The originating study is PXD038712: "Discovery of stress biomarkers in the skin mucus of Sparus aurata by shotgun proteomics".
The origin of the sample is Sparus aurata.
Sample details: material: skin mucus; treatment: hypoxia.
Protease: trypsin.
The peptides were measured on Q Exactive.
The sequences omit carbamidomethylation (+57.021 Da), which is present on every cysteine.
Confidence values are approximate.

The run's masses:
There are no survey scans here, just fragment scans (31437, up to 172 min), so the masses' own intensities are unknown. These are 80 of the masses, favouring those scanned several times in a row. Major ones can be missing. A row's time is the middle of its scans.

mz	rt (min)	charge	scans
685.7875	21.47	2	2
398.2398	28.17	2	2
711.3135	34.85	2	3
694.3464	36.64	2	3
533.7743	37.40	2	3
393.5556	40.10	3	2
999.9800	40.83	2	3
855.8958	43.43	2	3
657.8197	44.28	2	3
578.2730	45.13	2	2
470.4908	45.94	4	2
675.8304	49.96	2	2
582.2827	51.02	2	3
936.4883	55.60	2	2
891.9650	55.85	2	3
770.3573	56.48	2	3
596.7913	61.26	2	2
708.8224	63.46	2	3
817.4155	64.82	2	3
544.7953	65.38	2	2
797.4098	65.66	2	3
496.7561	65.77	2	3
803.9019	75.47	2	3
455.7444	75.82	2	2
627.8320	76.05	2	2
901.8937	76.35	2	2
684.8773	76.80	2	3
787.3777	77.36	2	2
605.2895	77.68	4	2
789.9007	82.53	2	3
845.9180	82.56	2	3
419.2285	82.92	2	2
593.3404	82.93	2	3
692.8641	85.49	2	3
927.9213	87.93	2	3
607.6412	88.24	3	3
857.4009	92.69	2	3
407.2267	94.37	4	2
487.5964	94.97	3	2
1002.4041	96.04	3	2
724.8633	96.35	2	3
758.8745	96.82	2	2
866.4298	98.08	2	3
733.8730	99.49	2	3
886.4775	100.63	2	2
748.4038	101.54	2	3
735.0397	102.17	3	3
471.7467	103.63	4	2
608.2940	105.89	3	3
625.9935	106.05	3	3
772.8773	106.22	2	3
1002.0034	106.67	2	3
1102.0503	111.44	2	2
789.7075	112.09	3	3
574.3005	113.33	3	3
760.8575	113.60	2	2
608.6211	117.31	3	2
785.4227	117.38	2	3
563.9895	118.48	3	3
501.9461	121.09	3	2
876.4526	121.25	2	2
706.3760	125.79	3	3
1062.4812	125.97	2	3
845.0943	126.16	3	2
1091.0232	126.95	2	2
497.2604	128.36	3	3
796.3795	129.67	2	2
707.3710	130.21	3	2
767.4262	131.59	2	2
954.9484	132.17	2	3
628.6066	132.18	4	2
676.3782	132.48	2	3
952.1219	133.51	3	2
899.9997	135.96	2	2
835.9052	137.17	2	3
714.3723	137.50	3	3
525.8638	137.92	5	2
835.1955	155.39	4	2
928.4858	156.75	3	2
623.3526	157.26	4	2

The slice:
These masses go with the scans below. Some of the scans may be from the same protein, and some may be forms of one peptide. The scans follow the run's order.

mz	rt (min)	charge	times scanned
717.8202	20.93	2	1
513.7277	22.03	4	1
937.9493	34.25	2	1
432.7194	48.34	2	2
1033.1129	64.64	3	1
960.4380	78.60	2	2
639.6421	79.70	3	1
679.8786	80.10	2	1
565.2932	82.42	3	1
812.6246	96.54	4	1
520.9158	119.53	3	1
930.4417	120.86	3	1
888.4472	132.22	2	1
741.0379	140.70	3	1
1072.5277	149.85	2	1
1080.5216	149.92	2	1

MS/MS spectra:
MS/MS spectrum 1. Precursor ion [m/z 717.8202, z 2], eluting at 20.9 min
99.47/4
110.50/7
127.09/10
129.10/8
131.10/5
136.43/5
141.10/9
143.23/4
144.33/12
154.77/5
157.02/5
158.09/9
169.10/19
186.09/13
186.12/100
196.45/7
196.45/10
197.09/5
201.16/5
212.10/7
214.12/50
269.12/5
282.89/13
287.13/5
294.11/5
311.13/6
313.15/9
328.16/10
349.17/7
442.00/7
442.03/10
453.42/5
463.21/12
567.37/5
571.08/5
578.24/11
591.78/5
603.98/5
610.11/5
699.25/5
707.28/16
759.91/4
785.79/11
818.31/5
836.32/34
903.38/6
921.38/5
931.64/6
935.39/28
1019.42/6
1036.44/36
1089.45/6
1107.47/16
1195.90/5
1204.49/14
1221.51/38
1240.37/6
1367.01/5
Best hit: NVNATVEEDNSDK (prob. 0.99)
Peaks accounted for:
* 349.17 = y3
* 463.21 = y4
* 578.24 = y5
* 707.28 = y6
* 836.32 = y7
* 935.39 = y8
* 1036.44 = y9
* 1107.47 = y10
* 1221.51 = y11
* 214.12 = b2
* 328.16 = b3
* 129.10 = y1-H2O
* 818.31 = y7-H2O
* 1019.42 = y9-NH3
* 1089.45 = y10-H2O
* 1204.49 = y11-NH3
* 197.09 = b2-NH3
* 311.13 = b3-NH3
* 186.12 = a2
* 158.09 = internal-NA-CO
* 186.09 = internal-NA
* 269.12 = internal-NAT-H2O
* 287.13 = internal-NAT

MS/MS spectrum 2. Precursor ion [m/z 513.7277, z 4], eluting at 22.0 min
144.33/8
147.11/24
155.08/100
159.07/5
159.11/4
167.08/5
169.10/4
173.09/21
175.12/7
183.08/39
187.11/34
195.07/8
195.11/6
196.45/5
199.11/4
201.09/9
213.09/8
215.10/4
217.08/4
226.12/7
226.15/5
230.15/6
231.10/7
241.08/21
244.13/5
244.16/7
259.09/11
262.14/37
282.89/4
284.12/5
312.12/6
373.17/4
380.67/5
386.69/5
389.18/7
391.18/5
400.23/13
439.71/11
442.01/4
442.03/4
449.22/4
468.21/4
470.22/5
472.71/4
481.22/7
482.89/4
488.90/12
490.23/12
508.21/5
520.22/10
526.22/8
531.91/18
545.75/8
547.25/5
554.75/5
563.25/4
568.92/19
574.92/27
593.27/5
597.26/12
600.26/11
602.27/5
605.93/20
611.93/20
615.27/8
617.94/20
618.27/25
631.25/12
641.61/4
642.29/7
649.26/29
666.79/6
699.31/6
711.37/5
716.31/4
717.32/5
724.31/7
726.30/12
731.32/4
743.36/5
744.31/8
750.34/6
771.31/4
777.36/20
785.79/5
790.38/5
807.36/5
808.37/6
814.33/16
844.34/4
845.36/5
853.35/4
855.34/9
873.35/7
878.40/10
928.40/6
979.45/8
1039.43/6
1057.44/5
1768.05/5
Best hit: EAEEERAEETTKEEEDK (prob. 0.99)
Peaks accounted for:
* 147.11 = y1
* 262.14 = y2
* 391.18 = y3
* 520.22 = y4
* 649.26 = y5
* 777.36 = y6
* 389.18 = y6++
* 878.40 = y7
* 439.71 = y7++
* 979.45 = y8
* 490.23 = y8++
* 554.75 = y9++
* 488.90 = y12+++
* 531.91 = y13+++
* 574.92 = y14+++
* 617.94 = y15+++
* 641.61 = y16+++
* 201.09 = b2
* 744.31 = b6
* 244.13 = y2-H2O
* 373.17 = y3-H2O
* 631.25 = y5-H2O
* 380.67 = y6-NH3++
* 481.22 = y8-H2O++
* 545.75 = y9-H2O++
* 183.08 = b2-H2O
* 312.12 = b3-H2O
* 726.30 = b6-H2O
* 173.09 = a2
* 716.31 = a6
* 618.27 = y15+++ 13C

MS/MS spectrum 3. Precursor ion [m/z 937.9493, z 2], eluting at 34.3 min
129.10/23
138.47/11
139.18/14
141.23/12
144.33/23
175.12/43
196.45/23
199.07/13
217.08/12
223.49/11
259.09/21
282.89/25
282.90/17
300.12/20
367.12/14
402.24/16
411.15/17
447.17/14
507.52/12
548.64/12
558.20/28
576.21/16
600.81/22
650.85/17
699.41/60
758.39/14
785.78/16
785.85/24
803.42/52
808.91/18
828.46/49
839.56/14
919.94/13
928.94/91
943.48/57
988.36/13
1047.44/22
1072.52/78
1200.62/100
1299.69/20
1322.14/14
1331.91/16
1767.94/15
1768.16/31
Best hit: EETSEVKEDEPTVQVR (prob. 0.99)
Peaks accounted for:
* 175.12 = y1
* 402.24 = y3
* 699.41 = y6
* 828.46 = y7
* 943.48 = y8
* 1072.52 = y9
* 1200.62 = y10
* 600.81 = y10++
* 1299.69 = y11
* 758.39 = y13++
* 808.91 = y14++
* 259.09 = b2
* 447.17 = b4
* 576.21 = b5
* 1047.44 = b9
* 558.20 = b5-H2O
* 928.94 = precursor-H2O++
* 199.07 = internal-SE-H2O
* 217.08 = internal-SE

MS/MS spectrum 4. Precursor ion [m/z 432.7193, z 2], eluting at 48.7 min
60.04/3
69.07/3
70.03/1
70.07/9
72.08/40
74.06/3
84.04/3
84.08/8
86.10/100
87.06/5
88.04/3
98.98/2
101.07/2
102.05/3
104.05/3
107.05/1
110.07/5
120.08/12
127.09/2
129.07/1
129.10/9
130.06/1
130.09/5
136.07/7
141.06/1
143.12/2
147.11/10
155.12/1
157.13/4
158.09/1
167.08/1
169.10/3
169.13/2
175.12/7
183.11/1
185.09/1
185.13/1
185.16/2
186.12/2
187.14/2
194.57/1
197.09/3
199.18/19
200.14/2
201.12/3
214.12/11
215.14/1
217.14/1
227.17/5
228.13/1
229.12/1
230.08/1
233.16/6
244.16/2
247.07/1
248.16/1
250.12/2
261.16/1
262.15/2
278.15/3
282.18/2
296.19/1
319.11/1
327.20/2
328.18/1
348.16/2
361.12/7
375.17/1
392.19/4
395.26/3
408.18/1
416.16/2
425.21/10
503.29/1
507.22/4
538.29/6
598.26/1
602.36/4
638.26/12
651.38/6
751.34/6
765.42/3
Best hit: ILMDNMK (prob. 0.99)
Peaks accounted for:
* 147.11 = y1
* 278.15 = y2
* 392.19 = y3
* 507.22 = y4
* 638.26 = y5
* 751.34 = y6
* 227.17 = b2
* 129.10 = y1-H2O
* 130.09 = y1-NH3
* 375.17 = y3-NH3
* 199.18 = a2
* 230.08 = internal-DN
* 247.07 = internal-MD
* 361.12 = internal-MDN
* 84.08 = immonium K-NH3
* 86.10 = immonium L/I
* 87.06 = immonium N
* 88.04 = immonium D
* 104.05 = immonium M
Probable co-eluting peptide: VNLIYSR/2 at m/z 432.75, with y1 175.12, b2 214.12, y2 262.15, b3 327.20, y3 425.21, y4 538.29, y5 651.38, y6 765.42

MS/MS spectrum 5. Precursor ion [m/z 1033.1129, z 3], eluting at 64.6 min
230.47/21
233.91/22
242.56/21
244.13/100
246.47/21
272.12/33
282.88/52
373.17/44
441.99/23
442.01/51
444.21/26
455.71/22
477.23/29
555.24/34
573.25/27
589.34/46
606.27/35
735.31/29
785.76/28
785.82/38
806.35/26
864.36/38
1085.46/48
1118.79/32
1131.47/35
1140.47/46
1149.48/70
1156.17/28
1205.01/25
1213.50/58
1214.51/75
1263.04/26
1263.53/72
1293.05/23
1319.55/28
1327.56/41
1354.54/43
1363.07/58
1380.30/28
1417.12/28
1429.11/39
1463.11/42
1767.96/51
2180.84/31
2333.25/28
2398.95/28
Best hit: TAAEAEVEQQEEATKQEETMEEEGSGEK (prob. 0.90)
Peaks accounted for:
* 477.23 = y5
* 606.27 = y6
* 735.31 = y7
* 864.36 = y8
* 1213.50 = y21++
* 1263.04 = y22++
* 1327.56 = y23++
* 1363.07 = y24++
* 1463.11 = y26++
* 244.13 = b3
* 373.17 = b4
* 444.21 = b5
* 573.25 = b6
* 1140.47 = y20-NH3++
* 555.24 = b6-H2O
* 272.12 = internal-AAE
* 1263.53 = y22++ 13C

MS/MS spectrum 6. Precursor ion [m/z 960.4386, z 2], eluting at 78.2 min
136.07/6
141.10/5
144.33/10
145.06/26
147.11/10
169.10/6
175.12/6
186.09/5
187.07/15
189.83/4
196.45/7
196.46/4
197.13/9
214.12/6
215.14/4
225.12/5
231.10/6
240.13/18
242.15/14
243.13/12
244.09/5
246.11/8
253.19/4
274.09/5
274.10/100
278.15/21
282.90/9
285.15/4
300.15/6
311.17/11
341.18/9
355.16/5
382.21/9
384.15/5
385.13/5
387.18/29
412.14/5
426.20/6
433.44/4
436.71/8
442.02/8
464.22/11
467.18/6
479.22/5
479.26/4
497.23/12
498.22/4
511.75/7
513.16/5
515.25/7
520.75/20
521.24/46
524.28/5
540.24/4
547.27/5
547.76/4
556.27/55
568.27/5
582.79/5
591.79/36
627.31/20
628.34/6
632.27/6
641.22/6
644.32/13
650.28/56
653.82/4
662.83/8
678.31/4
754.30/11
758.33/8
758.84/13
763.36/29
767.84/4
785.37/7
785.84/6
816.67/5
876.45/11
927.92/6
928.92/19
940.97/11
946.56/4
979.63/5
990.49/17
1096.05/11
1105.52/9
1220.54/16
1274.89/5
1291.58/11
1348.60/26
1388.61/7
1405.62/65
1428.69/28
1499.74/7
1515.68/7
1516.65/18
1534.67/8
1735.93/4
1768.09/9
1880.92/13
Best hit: SGELQGGADDNLIEGGEMK (prob. 0.99)
Peaks accounted for:
* 147.11 = y1
* 278.15 = y2
* 464.22 = y4
* 521.24 = y5
* 650.28 = y6
* 763.36 = y7
* 876.45 = y8
* 990.49 = y9
* 1105.52 = y10
* 1220.54 = y11
* 1291.58 = y12
* 1348.60 = y13
* 1405.62 = y14
* 145.06 = b2
* 274.10 = b3
* 387.18 = b4
* 515.25 = b5
* 632.27 = y6-H2O
* 1515.68 = y15-H2O
* 1516.65 = y15-NH3
* 758.33 = y15-H2O++
* 497.23 = b5-H2O
* 498.22 = b5-NH3
* 246.11 = a3
* 186.09 = internal-QG
* 187.07 = internal-GE
* 215.14 = internal-EL-CO
* 225.12 = internal-EL-H2O
* 242.15 = internal-LQ
* 243.13 = internal-EL
* 244.09 = internal-GAD
* 300.15 = internal-GEL
* 758.84 = y15-H2O++ 13C

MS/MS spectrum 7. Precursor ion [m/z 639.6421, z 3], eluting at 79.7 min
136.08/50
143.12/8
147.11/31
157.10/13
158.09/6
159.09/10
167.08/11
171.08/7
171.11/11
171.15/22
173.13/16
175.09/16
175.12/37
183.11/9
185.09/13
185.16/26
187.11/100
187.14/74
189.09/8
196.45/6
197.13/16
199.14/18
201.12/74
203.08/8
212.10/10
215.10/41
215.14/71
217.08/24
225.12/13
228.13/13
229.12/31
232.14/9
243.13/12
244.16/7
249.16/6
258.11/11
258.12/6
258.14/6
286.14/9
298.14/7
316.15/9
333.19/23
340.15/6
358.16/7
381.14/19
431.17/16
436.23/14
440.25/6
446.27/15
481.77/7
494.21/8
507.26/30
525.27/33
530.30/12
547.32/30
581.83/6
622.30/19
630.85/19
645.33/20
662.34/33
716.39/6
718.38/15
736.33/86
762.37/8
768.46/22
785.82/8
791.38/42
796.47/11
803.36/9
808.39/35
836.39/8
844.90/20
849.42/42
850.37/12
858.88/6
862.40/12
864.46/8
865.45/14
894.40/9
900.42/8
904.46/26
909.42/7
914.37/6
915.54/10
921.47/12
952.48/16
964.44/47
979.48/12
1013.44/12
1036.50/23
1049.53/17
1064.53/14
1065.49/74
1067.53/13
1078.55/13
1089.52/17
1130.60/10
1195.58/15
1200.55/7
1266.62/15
Best hit: VEGNNHAQYLEDTITGR (prob. 0.99)
Peaks accounted for:
* 175.12 = y1
* 232.14 = y2
* 333.19 = y3
* 446.27 = y4
* 547.32 = y5
* 662.34 = y6
* 791.38 = y7
* 904.46 = y8
* 1067.53 = y9
* 1195.58 = y10
* 1266.62 = y11
* 844.90 = y15++
* 909.42 = y16++
* 229.12 = b2
* 286.14 = b3
* 850.37 = b8
* 1013.44 = b9
* 158.09 = y1-NH3
* 1049.53 = y9-H2O
* 525.27 = y9-H2O++
* 836.39 = y15-NH3++
* 900.42 = y16-H2O++
* 201.12 = a2
* 258.14 = a3
* 340.15 = internal-LED-H2O
* 358.16 = internal-LED
* 136.08 = immonium Y

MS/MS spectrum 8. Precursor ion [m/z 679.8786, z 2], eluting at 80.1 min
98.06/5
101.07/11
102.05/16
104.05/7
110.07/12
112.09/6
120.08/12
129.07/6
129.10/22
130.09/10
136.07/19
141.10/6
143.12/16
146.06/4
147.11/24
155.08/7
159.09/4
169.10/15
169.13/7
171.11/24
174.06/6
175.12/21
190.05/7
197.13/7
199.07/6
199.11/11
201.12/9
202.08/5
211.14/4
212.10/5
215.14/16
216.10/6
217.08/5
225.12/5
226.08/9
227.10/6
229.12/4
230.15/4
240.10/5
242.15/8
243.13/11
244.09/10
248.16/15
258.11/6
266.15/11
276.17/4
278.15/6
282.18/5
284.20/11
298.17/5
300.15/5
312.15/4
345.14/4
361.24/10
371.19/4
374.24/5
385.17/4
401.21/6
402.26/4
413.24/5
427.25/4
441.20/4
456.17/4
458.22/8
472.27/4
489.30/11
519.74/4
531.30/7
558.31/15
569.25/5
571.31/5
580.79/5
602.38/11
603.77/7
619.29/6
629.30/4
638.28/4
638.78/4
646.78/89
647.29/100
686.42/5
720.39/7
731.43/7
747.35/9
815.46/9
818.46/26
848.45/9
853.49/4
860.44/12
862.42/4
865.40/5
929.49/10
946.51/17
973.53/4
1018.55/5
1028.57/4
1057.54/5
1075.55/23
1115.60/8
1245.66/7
Best hit: LGIEQSELQITK (prob. 0.99)
Peaks accounted for:
* 147.11 = y1
* 248.16 = y2
* 361.24 = y3
* 489.30 = y4
* 602.38 = y5
* 731.43 = y6
* 818.46 = y7
* 946.51 = y8
* 1075.55 = y9
* 1245.66 = y11
* 171.11 = b2
* 284.20 = b3
* 413.24 = b4
* 129.10 = y1-H2O
* 130.09 = y1-NH3
* 230.15 = y2-H2O
* 472.27 = y4-NH3
* 929.49 = y8-NH3
* 1057.54 = y9-H2O
* 143.12 = a2
* 300.15 = internal-GIE
* 345.14 = internal-EQS
* 371.19 = internal-IEQ
* 458.22 = internal-IEQS
* 101.07 = immonium Q
* 102.05 = immonium E

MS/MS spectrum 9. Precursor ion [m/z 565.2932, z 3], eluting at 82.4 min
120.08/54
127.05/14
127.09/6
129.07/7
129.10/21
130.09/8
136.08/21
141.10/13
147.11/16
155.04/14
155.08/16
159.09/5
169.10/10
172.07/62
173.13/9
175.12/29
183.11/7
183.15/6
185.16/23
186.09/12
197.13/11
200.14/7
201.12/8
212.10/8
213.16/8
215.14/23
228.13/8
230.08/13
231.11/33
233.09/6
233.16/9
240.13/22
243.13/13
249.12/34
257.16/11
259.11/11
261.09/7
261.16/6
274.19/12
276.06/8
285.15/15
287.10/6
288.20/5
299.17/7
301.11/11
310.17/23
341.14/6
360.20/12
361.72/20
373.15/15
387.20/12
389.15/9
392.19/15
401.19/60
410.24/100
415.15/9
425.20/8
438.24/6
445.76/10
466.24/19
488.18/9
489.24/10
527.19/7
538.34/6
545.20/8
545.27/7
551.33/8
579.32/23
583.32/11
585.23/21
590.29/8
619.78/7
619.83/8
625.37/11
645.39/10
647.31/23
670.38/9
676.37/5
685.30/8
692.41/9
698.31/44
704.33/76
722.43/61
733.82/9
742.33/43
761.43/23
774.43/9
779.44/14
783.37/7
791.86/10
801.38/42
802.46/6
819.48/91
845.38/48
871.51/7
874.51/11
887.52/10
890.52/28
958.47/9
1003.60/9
Best hit: EFNDGQIAPPSHLIR (prob. 0.99)
Peaks accounted for:
* 175.12 = y1
* 288.20 = y2
* 538.34 = y4
* 625.37 = y5
* 722.43 = y6
* 361.72 = y6++
* 819.48 = y7
* 410.24 = y7++
* 890.52 = y8
* 445.76 = y8++
* 1003.60 = y9
* 261.16 = y4-NH3++
* 802.46 = y7-NH3
* 259.11 = b2-H2O
* 373.15 = b3-H2O
* 488.18 = b4-H2O
* 545.20 = b5-H2O
* 249.12 = a2
* 287.10 = internal-NDG
* 299.17 = internal-GQI
* 301.11 = internal-DGQ
* 415.15 = internal-NDGQ
* 120.08 = immonium F

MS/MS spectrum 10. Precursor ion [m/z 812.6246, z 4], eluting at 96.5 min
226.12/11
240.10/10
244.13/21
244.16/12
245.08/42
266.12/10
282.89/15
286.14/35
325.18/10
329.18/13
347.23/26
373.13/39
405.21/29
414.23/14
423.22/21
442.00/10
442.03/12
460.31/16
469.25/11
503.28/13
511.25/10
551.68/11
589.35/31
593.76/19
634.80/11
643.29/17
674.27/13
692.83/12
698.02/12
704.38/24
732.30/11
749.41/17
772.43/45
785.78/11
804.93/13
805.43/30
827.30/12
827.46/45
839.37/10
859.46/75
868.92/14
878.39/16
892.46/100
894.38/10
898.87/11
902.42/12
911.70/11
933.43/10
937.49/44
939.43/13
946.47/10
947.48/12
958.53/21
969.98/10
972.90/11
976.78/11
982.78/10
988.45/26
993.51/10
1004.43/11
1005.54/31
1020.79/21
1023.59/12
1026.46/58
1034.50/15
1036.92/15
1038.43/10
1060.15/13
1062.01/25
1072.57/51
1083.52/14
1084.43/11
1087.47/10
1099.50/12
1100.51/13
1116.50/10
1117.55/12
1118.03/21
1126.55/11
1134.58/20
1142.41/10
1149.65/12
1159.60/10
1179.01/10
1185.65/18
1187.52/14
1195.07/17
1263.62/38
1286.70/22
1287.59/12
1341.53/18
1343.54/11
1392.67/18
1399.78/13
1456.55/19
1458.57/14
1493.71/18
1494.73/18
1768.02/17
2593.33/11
Best hit: AVDEQMGEHQGETVDKTEEEISTDELTVK (prob. 0.99)
Peaks accounted for:
* 347.23 = y3
* 460.31 = y4
* 589.35 = y5
* 704.38 = y6
* 805.43 = y7
* 892.46 = y8
* 1005.54 = y9
* 1134.58 = y10
* 1263.62 = y11
* 1392.67 = y12
* 1493.71 = y13
* 868.92 = y15++
* 1062.01 = y19++
* 1287.59 = y23++
* 902.42 = y24+++
* 1026.46 = y27+++
* 286.14 = b3
* 674.27 = b6
* 1117.55 = y10-NH3
* 373.13 = internal-DEQ
* 1494.73 = y13 13C

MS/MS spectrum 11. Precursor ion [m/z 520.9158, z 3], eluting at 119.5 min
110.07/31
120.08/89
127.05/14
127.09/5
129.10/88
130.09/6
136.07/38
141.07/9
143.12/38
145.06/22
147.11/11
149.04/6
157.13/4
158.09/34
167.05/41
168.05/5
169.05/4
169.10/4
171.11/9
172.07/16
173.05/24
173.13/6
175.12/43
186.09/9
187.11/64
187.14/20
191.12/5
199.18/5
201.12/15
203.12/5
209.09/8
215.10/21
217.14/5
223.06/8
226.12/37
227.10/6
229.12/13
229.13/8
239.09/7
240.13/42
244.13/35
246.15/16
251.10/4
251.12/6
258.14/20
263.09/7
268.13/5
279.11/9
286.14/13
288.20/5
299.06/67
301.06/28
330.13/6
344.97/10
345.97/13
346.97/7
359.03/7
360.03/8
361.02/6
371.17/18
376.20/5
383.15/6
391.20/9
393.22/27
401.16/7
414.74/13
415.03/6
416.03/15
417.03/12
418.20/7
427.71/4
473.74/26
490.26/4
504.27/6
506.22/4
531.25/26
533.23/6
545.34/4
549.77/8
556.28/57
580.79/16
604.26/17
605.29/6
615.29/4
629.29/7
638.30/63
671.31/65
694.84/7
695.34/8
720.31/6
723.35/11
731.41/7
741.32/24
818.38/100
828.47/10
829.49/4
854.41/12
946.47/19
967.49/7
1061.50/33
Best hit: N[+0.9840]GIDVDKFDYFAR (prob. 0.98)
Peaks accounted for:
* 175.12 = y1
* 246.15 = y2
* 393.22 = y3
* 556.28 = y4
* 671.31 = y5
* 818.38 = y6
* 946.47 = y7
* 473.74 = y7++
* 1061.50 = y8
* 531.25 = y8++
* 580.79 = y9++
* 638.30 = y10++
* 694.84 = y11++
* 723.35 = y12++
* 173.05 = b2
* 286.14 = b3
* 401.16 = b4
* 158.09 = y1-NH3
* 229.13 = y2-NH3
* 376.20 = y3-NH3
* 629.29 = y10-H2O++
* 268.13 = b3-H2O
* 383.15 = b4-H2O
* 145.06 = a2
* 258.14 = a3
* 143.12 = internal-GI-CO
* 171.11 = internal-GI
* 187.11 = internal-DV-CO
* 201.12 = internal-ID-CO
* 215.10 = internal-DV
* 229.12 = internal-ID
* 244.13 = internal-DK
* 330.13 = internal-DVD
* 391.20 = internal-DKF
* 490.26 = internal-VDKF
* 506.22 = internal-DKFD
* 120.08 = immonium F
* 136.07 = immonium Y
* 695.34 = y11++ 13C

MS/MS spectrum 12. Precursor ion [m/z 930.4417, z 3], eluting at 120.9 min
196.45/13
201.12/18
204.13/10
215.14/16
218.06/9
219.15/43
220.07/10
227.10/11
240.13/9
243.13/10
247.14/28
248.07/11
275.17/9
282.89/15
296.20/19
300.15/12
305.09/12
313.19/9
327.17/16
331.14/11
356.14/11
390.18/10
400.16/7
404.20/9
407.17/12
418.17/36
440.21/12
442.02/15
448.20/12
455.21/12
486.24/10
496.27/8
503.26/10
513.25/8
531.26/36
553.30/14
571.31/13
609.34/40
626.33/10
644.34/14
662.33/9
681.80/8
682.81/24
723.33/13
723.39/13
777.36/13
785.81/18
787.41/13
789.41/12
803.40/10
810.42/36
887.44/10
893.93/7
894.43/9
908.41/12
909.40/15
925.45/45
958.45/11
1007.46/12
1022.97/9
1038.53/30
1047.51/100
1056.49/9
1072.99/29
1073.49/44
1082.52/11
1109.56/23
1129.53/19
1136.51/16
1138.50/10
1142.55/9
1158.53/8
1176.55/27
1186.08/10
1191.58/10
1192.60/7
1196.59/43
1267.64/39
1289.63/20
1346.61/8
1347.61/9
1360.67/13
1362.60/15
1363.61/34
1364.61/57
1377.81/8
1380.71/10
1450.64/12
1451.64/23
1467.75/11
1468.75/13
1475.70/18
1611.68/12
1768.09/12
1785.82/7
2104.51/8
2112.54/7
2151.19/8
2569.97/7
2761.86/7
Best hit: unidentified

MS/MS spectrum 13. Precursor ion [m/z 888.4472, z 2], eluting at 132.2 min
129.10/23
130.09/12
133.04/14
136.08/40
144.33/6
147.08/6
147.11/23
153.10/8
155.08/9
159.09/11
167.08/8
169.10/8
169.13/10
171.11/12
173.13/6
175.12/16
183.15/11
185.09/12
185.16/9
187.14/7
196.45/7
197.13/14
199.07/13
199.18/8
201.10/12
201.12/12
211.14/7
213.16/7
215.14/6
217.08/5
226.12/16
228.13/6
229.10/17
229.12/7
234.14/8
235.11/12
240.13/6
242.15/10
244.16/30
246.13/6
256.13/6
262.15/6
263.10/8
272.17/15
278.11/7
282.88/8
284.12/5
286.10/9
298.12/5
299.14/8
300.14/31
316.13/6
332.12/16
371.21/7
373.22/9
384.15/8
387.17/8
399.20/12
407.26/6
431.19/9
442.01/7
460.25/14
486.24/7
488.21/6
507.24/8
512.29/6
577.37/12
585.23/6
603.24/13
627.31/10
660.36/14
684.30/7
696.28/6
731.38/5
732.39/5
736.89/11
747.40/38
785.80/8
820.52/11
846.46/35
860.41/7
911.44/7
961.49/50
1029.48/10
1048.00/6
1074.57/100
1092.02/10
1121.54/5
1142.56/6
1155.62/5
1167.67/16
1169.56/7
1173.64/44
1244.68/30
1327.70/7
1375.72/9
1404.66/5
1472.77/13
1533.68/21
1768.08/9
Best hit: DTSPMAVLDVSSLSTPR (prob. 0.99)
Peaks accounted for:
* 175.12 = y1
* 272.17 = y2
* 373.22 = y3
* 460.25 = y4
* 660.36 = y6
* 747.40 = y7
* 846.46 = y8
* 961.49 = y9
* 1074.57 = y10
* 1173.64 = y11
* 1244.68 = y12
* 1375.72 = y13
* 1472.77 = y14
* 736.89 = y14++
* 217.08 = b2
* 603.24 = b6
* 1029.48 = b10
* 1155.62 = y11-H2O
* 199.07 = b2-H2O
* 286.10 = b3-H2O
* 585.23 = b6-H2O
* 684.30 = b7-H2O
* 298.12 = internal-SPM-H2O
* 300.14 = internal-PMA
* 316.13 = internal-SPM
* 387.17 = internal-SPMA
* 399.20 = internal-PMAV
* 512.29 = internal-PMAVL
* 627.31 = internal-PMAVLD

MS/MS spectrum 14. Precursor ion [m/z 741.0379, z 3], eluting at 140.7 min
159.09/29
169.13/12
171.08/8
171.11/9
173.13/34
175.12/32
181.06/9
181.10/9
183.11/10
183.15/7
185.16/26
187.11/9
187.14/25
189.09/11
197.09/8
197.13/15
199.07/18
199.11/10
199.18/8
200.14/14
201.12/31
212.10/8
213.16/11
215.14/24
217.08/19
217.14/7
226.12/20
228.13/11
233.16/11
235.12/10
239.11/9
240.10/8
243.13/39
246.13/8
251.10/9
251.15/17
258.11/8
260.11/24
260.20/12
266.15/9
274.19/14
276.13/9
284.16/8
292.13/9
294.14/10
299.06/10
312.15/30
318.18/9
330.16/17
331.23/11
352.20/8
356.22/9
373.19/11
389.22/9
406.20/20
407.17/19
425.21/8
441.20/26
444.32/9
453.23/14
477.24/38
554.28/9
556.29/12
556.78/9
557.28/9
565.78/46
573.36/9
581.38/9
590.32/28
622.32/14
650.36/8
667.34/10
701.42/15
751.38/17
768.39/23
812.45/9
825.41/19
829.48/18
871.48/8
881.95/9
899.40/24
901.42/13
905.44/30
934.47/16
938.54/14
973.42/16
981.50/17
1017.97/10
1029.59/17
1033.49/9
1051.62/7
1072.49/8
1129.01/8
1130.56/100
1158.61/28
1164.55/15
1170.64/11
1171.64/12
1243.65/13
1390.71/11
Best hit: ESLELMQFLPQHTIESYR (prob. 0.99)
Peaks accounted for:
* 175.12 = y1
* 425.21 = y3
* 667.34 = y5
* 768.39 = y6
* 905.44 = y7
* 453.23 = y7++
* 1033.49 = y8
* 1130.56 = y9
* 565.78 = y9++
* 1243.65 = y10
* 622.32 = y10++
* 1390.71 = y11
* 825.41 = y13++
* 881.95 = y14++
* 217.08 = b2
* 330.16 = b3
* 556.78 = y9-H2O++
* 751.38 = y12-NH3++
* 199.07 = b2-H2O
* 312.15 = b3-H2O
* 441.20 = b4-H2O
* 554.28 = b5-H2O
* 189.09 = a2
* 352.20 = internal-HTI
* 356.22 = internal-LEL
* 373.19 = internal-LMQ
* 389.22 = internal-QFL
* 407.17 = internal-MQF
* 557.28 = y9-H2O++ 13C

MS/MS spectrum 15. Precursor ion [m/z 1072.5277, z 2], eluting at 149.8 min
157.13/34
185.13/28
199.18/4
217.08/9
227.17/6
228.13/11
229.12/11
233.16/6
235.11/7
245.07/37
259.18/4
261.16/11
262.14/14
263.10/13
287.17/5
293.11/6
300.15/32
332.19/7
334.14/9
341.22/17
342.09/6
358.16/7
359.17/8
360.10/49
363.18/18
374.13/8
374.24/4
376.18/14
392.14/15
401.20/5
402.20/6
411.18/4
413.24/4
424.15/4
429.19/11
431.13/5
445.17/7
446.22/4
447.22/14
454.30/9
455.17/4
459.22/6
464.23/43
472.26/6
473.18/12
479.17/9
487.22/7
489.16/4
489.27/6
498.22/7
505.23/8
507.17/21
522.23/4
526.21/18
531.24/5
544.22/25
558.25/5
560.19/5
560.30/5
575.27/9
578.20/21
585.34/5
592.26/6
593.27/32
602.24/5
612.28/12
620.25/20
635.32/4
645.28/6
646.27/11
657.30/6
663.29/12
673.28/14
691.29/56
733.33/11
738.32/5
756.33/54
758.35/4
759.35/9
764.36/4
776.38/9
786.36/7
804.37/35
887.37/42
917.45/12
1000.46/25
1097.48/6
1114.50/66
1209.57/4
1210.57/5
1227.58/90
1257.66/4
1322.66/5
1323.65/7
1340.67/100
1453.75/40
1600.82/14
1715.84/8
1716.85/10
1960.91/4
Best hit: ALDEDFIILNLMYETTDK (prob. 0.99)
Peaks accounted for:
* 262.14 = y2
* 363.18 = y3
* 464.23 = y4
* 593.27 = y5
* 756.33 = y6
* 887.37 = y7
* 1000.46 = y8
* 1114.50 = y9
* 1227.58 = y10
* 1340.67 = y11
* 1453.75 = y12
* 1600.82 = y13
* 1715.84 = y14
* 185.13 = b2
* 300.15 = b3
* 429.19 = b4
* 544.22 = b5
* 691.29 = b6
* 804.37 = b7
* 917.45 = b8
* 1257.66 = b11
* 446.22 = y4-H2O
* 575.27 = y5-H2O
* 738.32 = y6-H2O
* 1097.48 = y9-NH3
* 1209.57 = y10-H2O
* 1210.57 = y10-NH3
* 1322.66 = y11-H2O
* 1323.65 = y11-NH3
* 411.18 = b4-H2O
* 526.21 = b5-H2O
* 673.28 = b6-H2O
* 786.36 = b7-H2O
* 157.13 = a2
* 401.20 = a4
* 663.29 = a6
* 776.38 = a7
* 199.18 = internal-II-CO
* 217.08 = internal-TD
* 227.17 = internal-II
* 228.13 = internal-LN
* 229.12 = internal-LD
* 233.16 = internal-FI-CO
* 235.11 = internal-DF-CO
* 245.07 = internal-DE
* 261.16 = internal-FI
* 263.10 = internal-DF
* 293.11 = internal-YE
* 341.22 = internal-ILN
* 342.09 = internal-DED-H2O
* 358.16 = internal-LDE
* 359.17 = internal-NLM
* 360.10 = internal-DED
* 374.13 = internal-EDF-H2O
* 374.24 = internal-FII
* 376.18 = internal-DFI
* 392.14 = internal-EDF
* 424.15 = internal-MYE
* 454.30 = internal-IILN
* 472.26 = internal-LNLM
* 473.18 = internal-LDED
* 489.27 = internal-DFII
* 505.23 = internal-EDFI
* 507.17 = internal-DEDF
* 522.23 = internal-NLMY
* 1716.85 = y14 13C

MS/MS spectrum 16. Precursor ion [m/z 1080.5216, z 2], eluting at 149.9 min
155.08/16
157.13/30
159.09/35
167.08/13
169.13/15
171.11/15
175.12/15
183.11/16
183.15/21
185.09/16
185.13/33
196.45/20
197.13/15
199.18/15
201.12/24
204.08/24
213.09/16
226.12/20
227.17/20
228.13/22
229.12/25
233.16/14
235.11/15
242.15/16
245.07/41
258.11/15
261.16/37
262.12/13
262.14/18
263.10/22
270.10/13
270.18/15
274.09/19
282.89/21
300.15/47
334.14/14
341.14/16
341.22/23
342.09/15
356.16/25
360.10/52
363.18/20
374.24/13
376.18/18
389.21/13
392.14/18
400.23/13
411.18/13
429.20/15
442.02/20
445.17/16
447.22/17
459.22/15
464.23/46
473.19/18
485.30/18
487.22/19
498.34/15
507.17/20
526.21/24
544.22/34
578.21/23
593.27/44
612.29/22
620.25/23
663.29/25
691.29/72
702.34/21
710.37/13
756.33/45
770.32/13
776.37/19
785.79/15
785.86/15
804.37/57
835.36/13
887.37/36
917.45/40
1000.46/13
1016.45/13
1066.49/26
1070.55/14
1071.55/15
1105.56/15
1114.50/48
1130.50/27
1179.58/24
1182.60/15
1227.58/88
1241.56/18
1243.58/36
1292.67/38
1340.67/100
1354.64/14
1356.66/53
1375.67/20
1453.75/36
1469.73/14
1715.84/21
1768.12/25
Compared with scan 15, the neutral mass is about 15.99 Da heavier. Recurring here: that scan's b6, b7, b8, y2, y3, y4, y5 and y6. Shifted by that mass: scan 15's y8 to 1016.45, y9 to 1130.50, y10 to 1243.58, y11 to 1356.66, y12 to 1469.73.
Best hit: ALDEDFIILNLM[+15.9949]YETTDK (prob. 0.99)
Peaks accounted for:
* 262.14 = y2
* 363.18 = y3
* 464.23 = y4
* 593.27 = y5
* 756.33 = y6
* 1016.45 = y8
* 1130.50 = y9
* 1243.58 = y10
* 1356.66 = y11
* 1469.73 = y12
* 185.13 = b2
* 300.15 = b3
* 429.20 = b4
* 544.22 = b5
* 691.29 = b6
* 804.37 = b7
* 917.45 = b8
* 1066.49 = y9-CH4SO
* 1179.58 = y10-CH4SO
* 1292.67 = y11-CH4SO
* 411.18 = b4-H2O
* 526.21 = b5-H2O
* 157.13 = a2
* 663.29 = a6
* 776.37 = a7
* 341.22 = internal-ILN
* 342.09 = internal-DED-H2O
* 360.10 = internal-DED
* 374.24 = internal-FII
* 376.18 = internal-DFI
* 392.14 = internal-EDF
* 473.19 = internal-LDED
* 507.17 = internal-DEDF

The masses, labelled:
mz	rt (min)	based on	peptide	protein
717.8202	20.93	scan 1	NVNATVEEDNSDK	Trichohyalin-like (A0A671TIU8)
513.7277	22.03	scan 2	EAEEERAEETTKEEEDK	Trichohyalin-like (A0A671TIU8)
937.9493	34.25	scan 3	EETSEVKEDEPTVQVR	Trichohyalin-like (A0A671TIU8)
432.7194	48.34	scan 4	ILMDNMK	AGR2
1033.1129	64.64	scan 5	TAAEAEVEQQEEATKQEETMEEEGSGEK	Trichohyalin-like (A0A671TIU8)
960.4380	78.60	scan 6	SGELQGGADDNLIEGGEMK	EXOC4
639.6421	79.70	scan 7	VEGNNHAQYLEDTITGR	TP63
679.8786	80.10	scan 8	LGIEQSELQITK	HD domain-containing protein (A0A671W541)
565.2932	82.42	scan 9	EFNDGQIAPPSHLIR	TP63
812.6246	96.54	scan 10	AVDEQMGEHQGETVDKTEEEISTDELTVK	Trichohyalin-like (A0A671TIU8)
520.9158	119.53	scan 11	N[+0.9840]GIDVDKFDYFAR	HD domain-containing protein (A0A671W541)
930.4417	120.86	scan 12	no label	-
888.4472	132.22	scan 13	DTSPMAVLDVSSLSTPR	EXOC4
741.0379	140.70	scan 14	ESLELMQFLPQHTIESYR	TP63
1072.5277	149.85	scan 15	ALDEDFIILNLMYETTDK	AGR2
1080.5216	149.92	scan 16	ALDEDFIILNLM[+15.9949]YETTDK	AGR2

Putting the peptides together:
- Scans 1, 2, 3, 5 and 10: 5 peptides of Trichohyalin-like (LOC115580185, A0A671TIU8). These scans cover residues 677-705, 838-850, 1123-1150, 1159-1175 and 1225-1240 of its 2747 residues.
- Scans 4, 15 and 16: 2 peptides of Anterior gradient 2 (AGR2, A0A671U4C8). These scans cover residues 113-130 and 173-179 of its 189 residues.
- Scans 6 and 13: 2 peptides of Exocyst complex component Sec8 (EXOC4, A0A671Z1S1). These scans cover residues 225-241 and 474-492 of its 981 residues.
- Scans 7, 9 and 14: 3 peptides of Tumor protein 63 (p63) (TP63, A0A671UWB9). These scans cover residues 251-282 and 418-435 of its 670 residues.
- Scans 8 and 11: 2 peptides of HD domain-containing protein (LOC115585100, A0A671W541). These scans cover residues 92-103 and 222-234 of its 473 residues.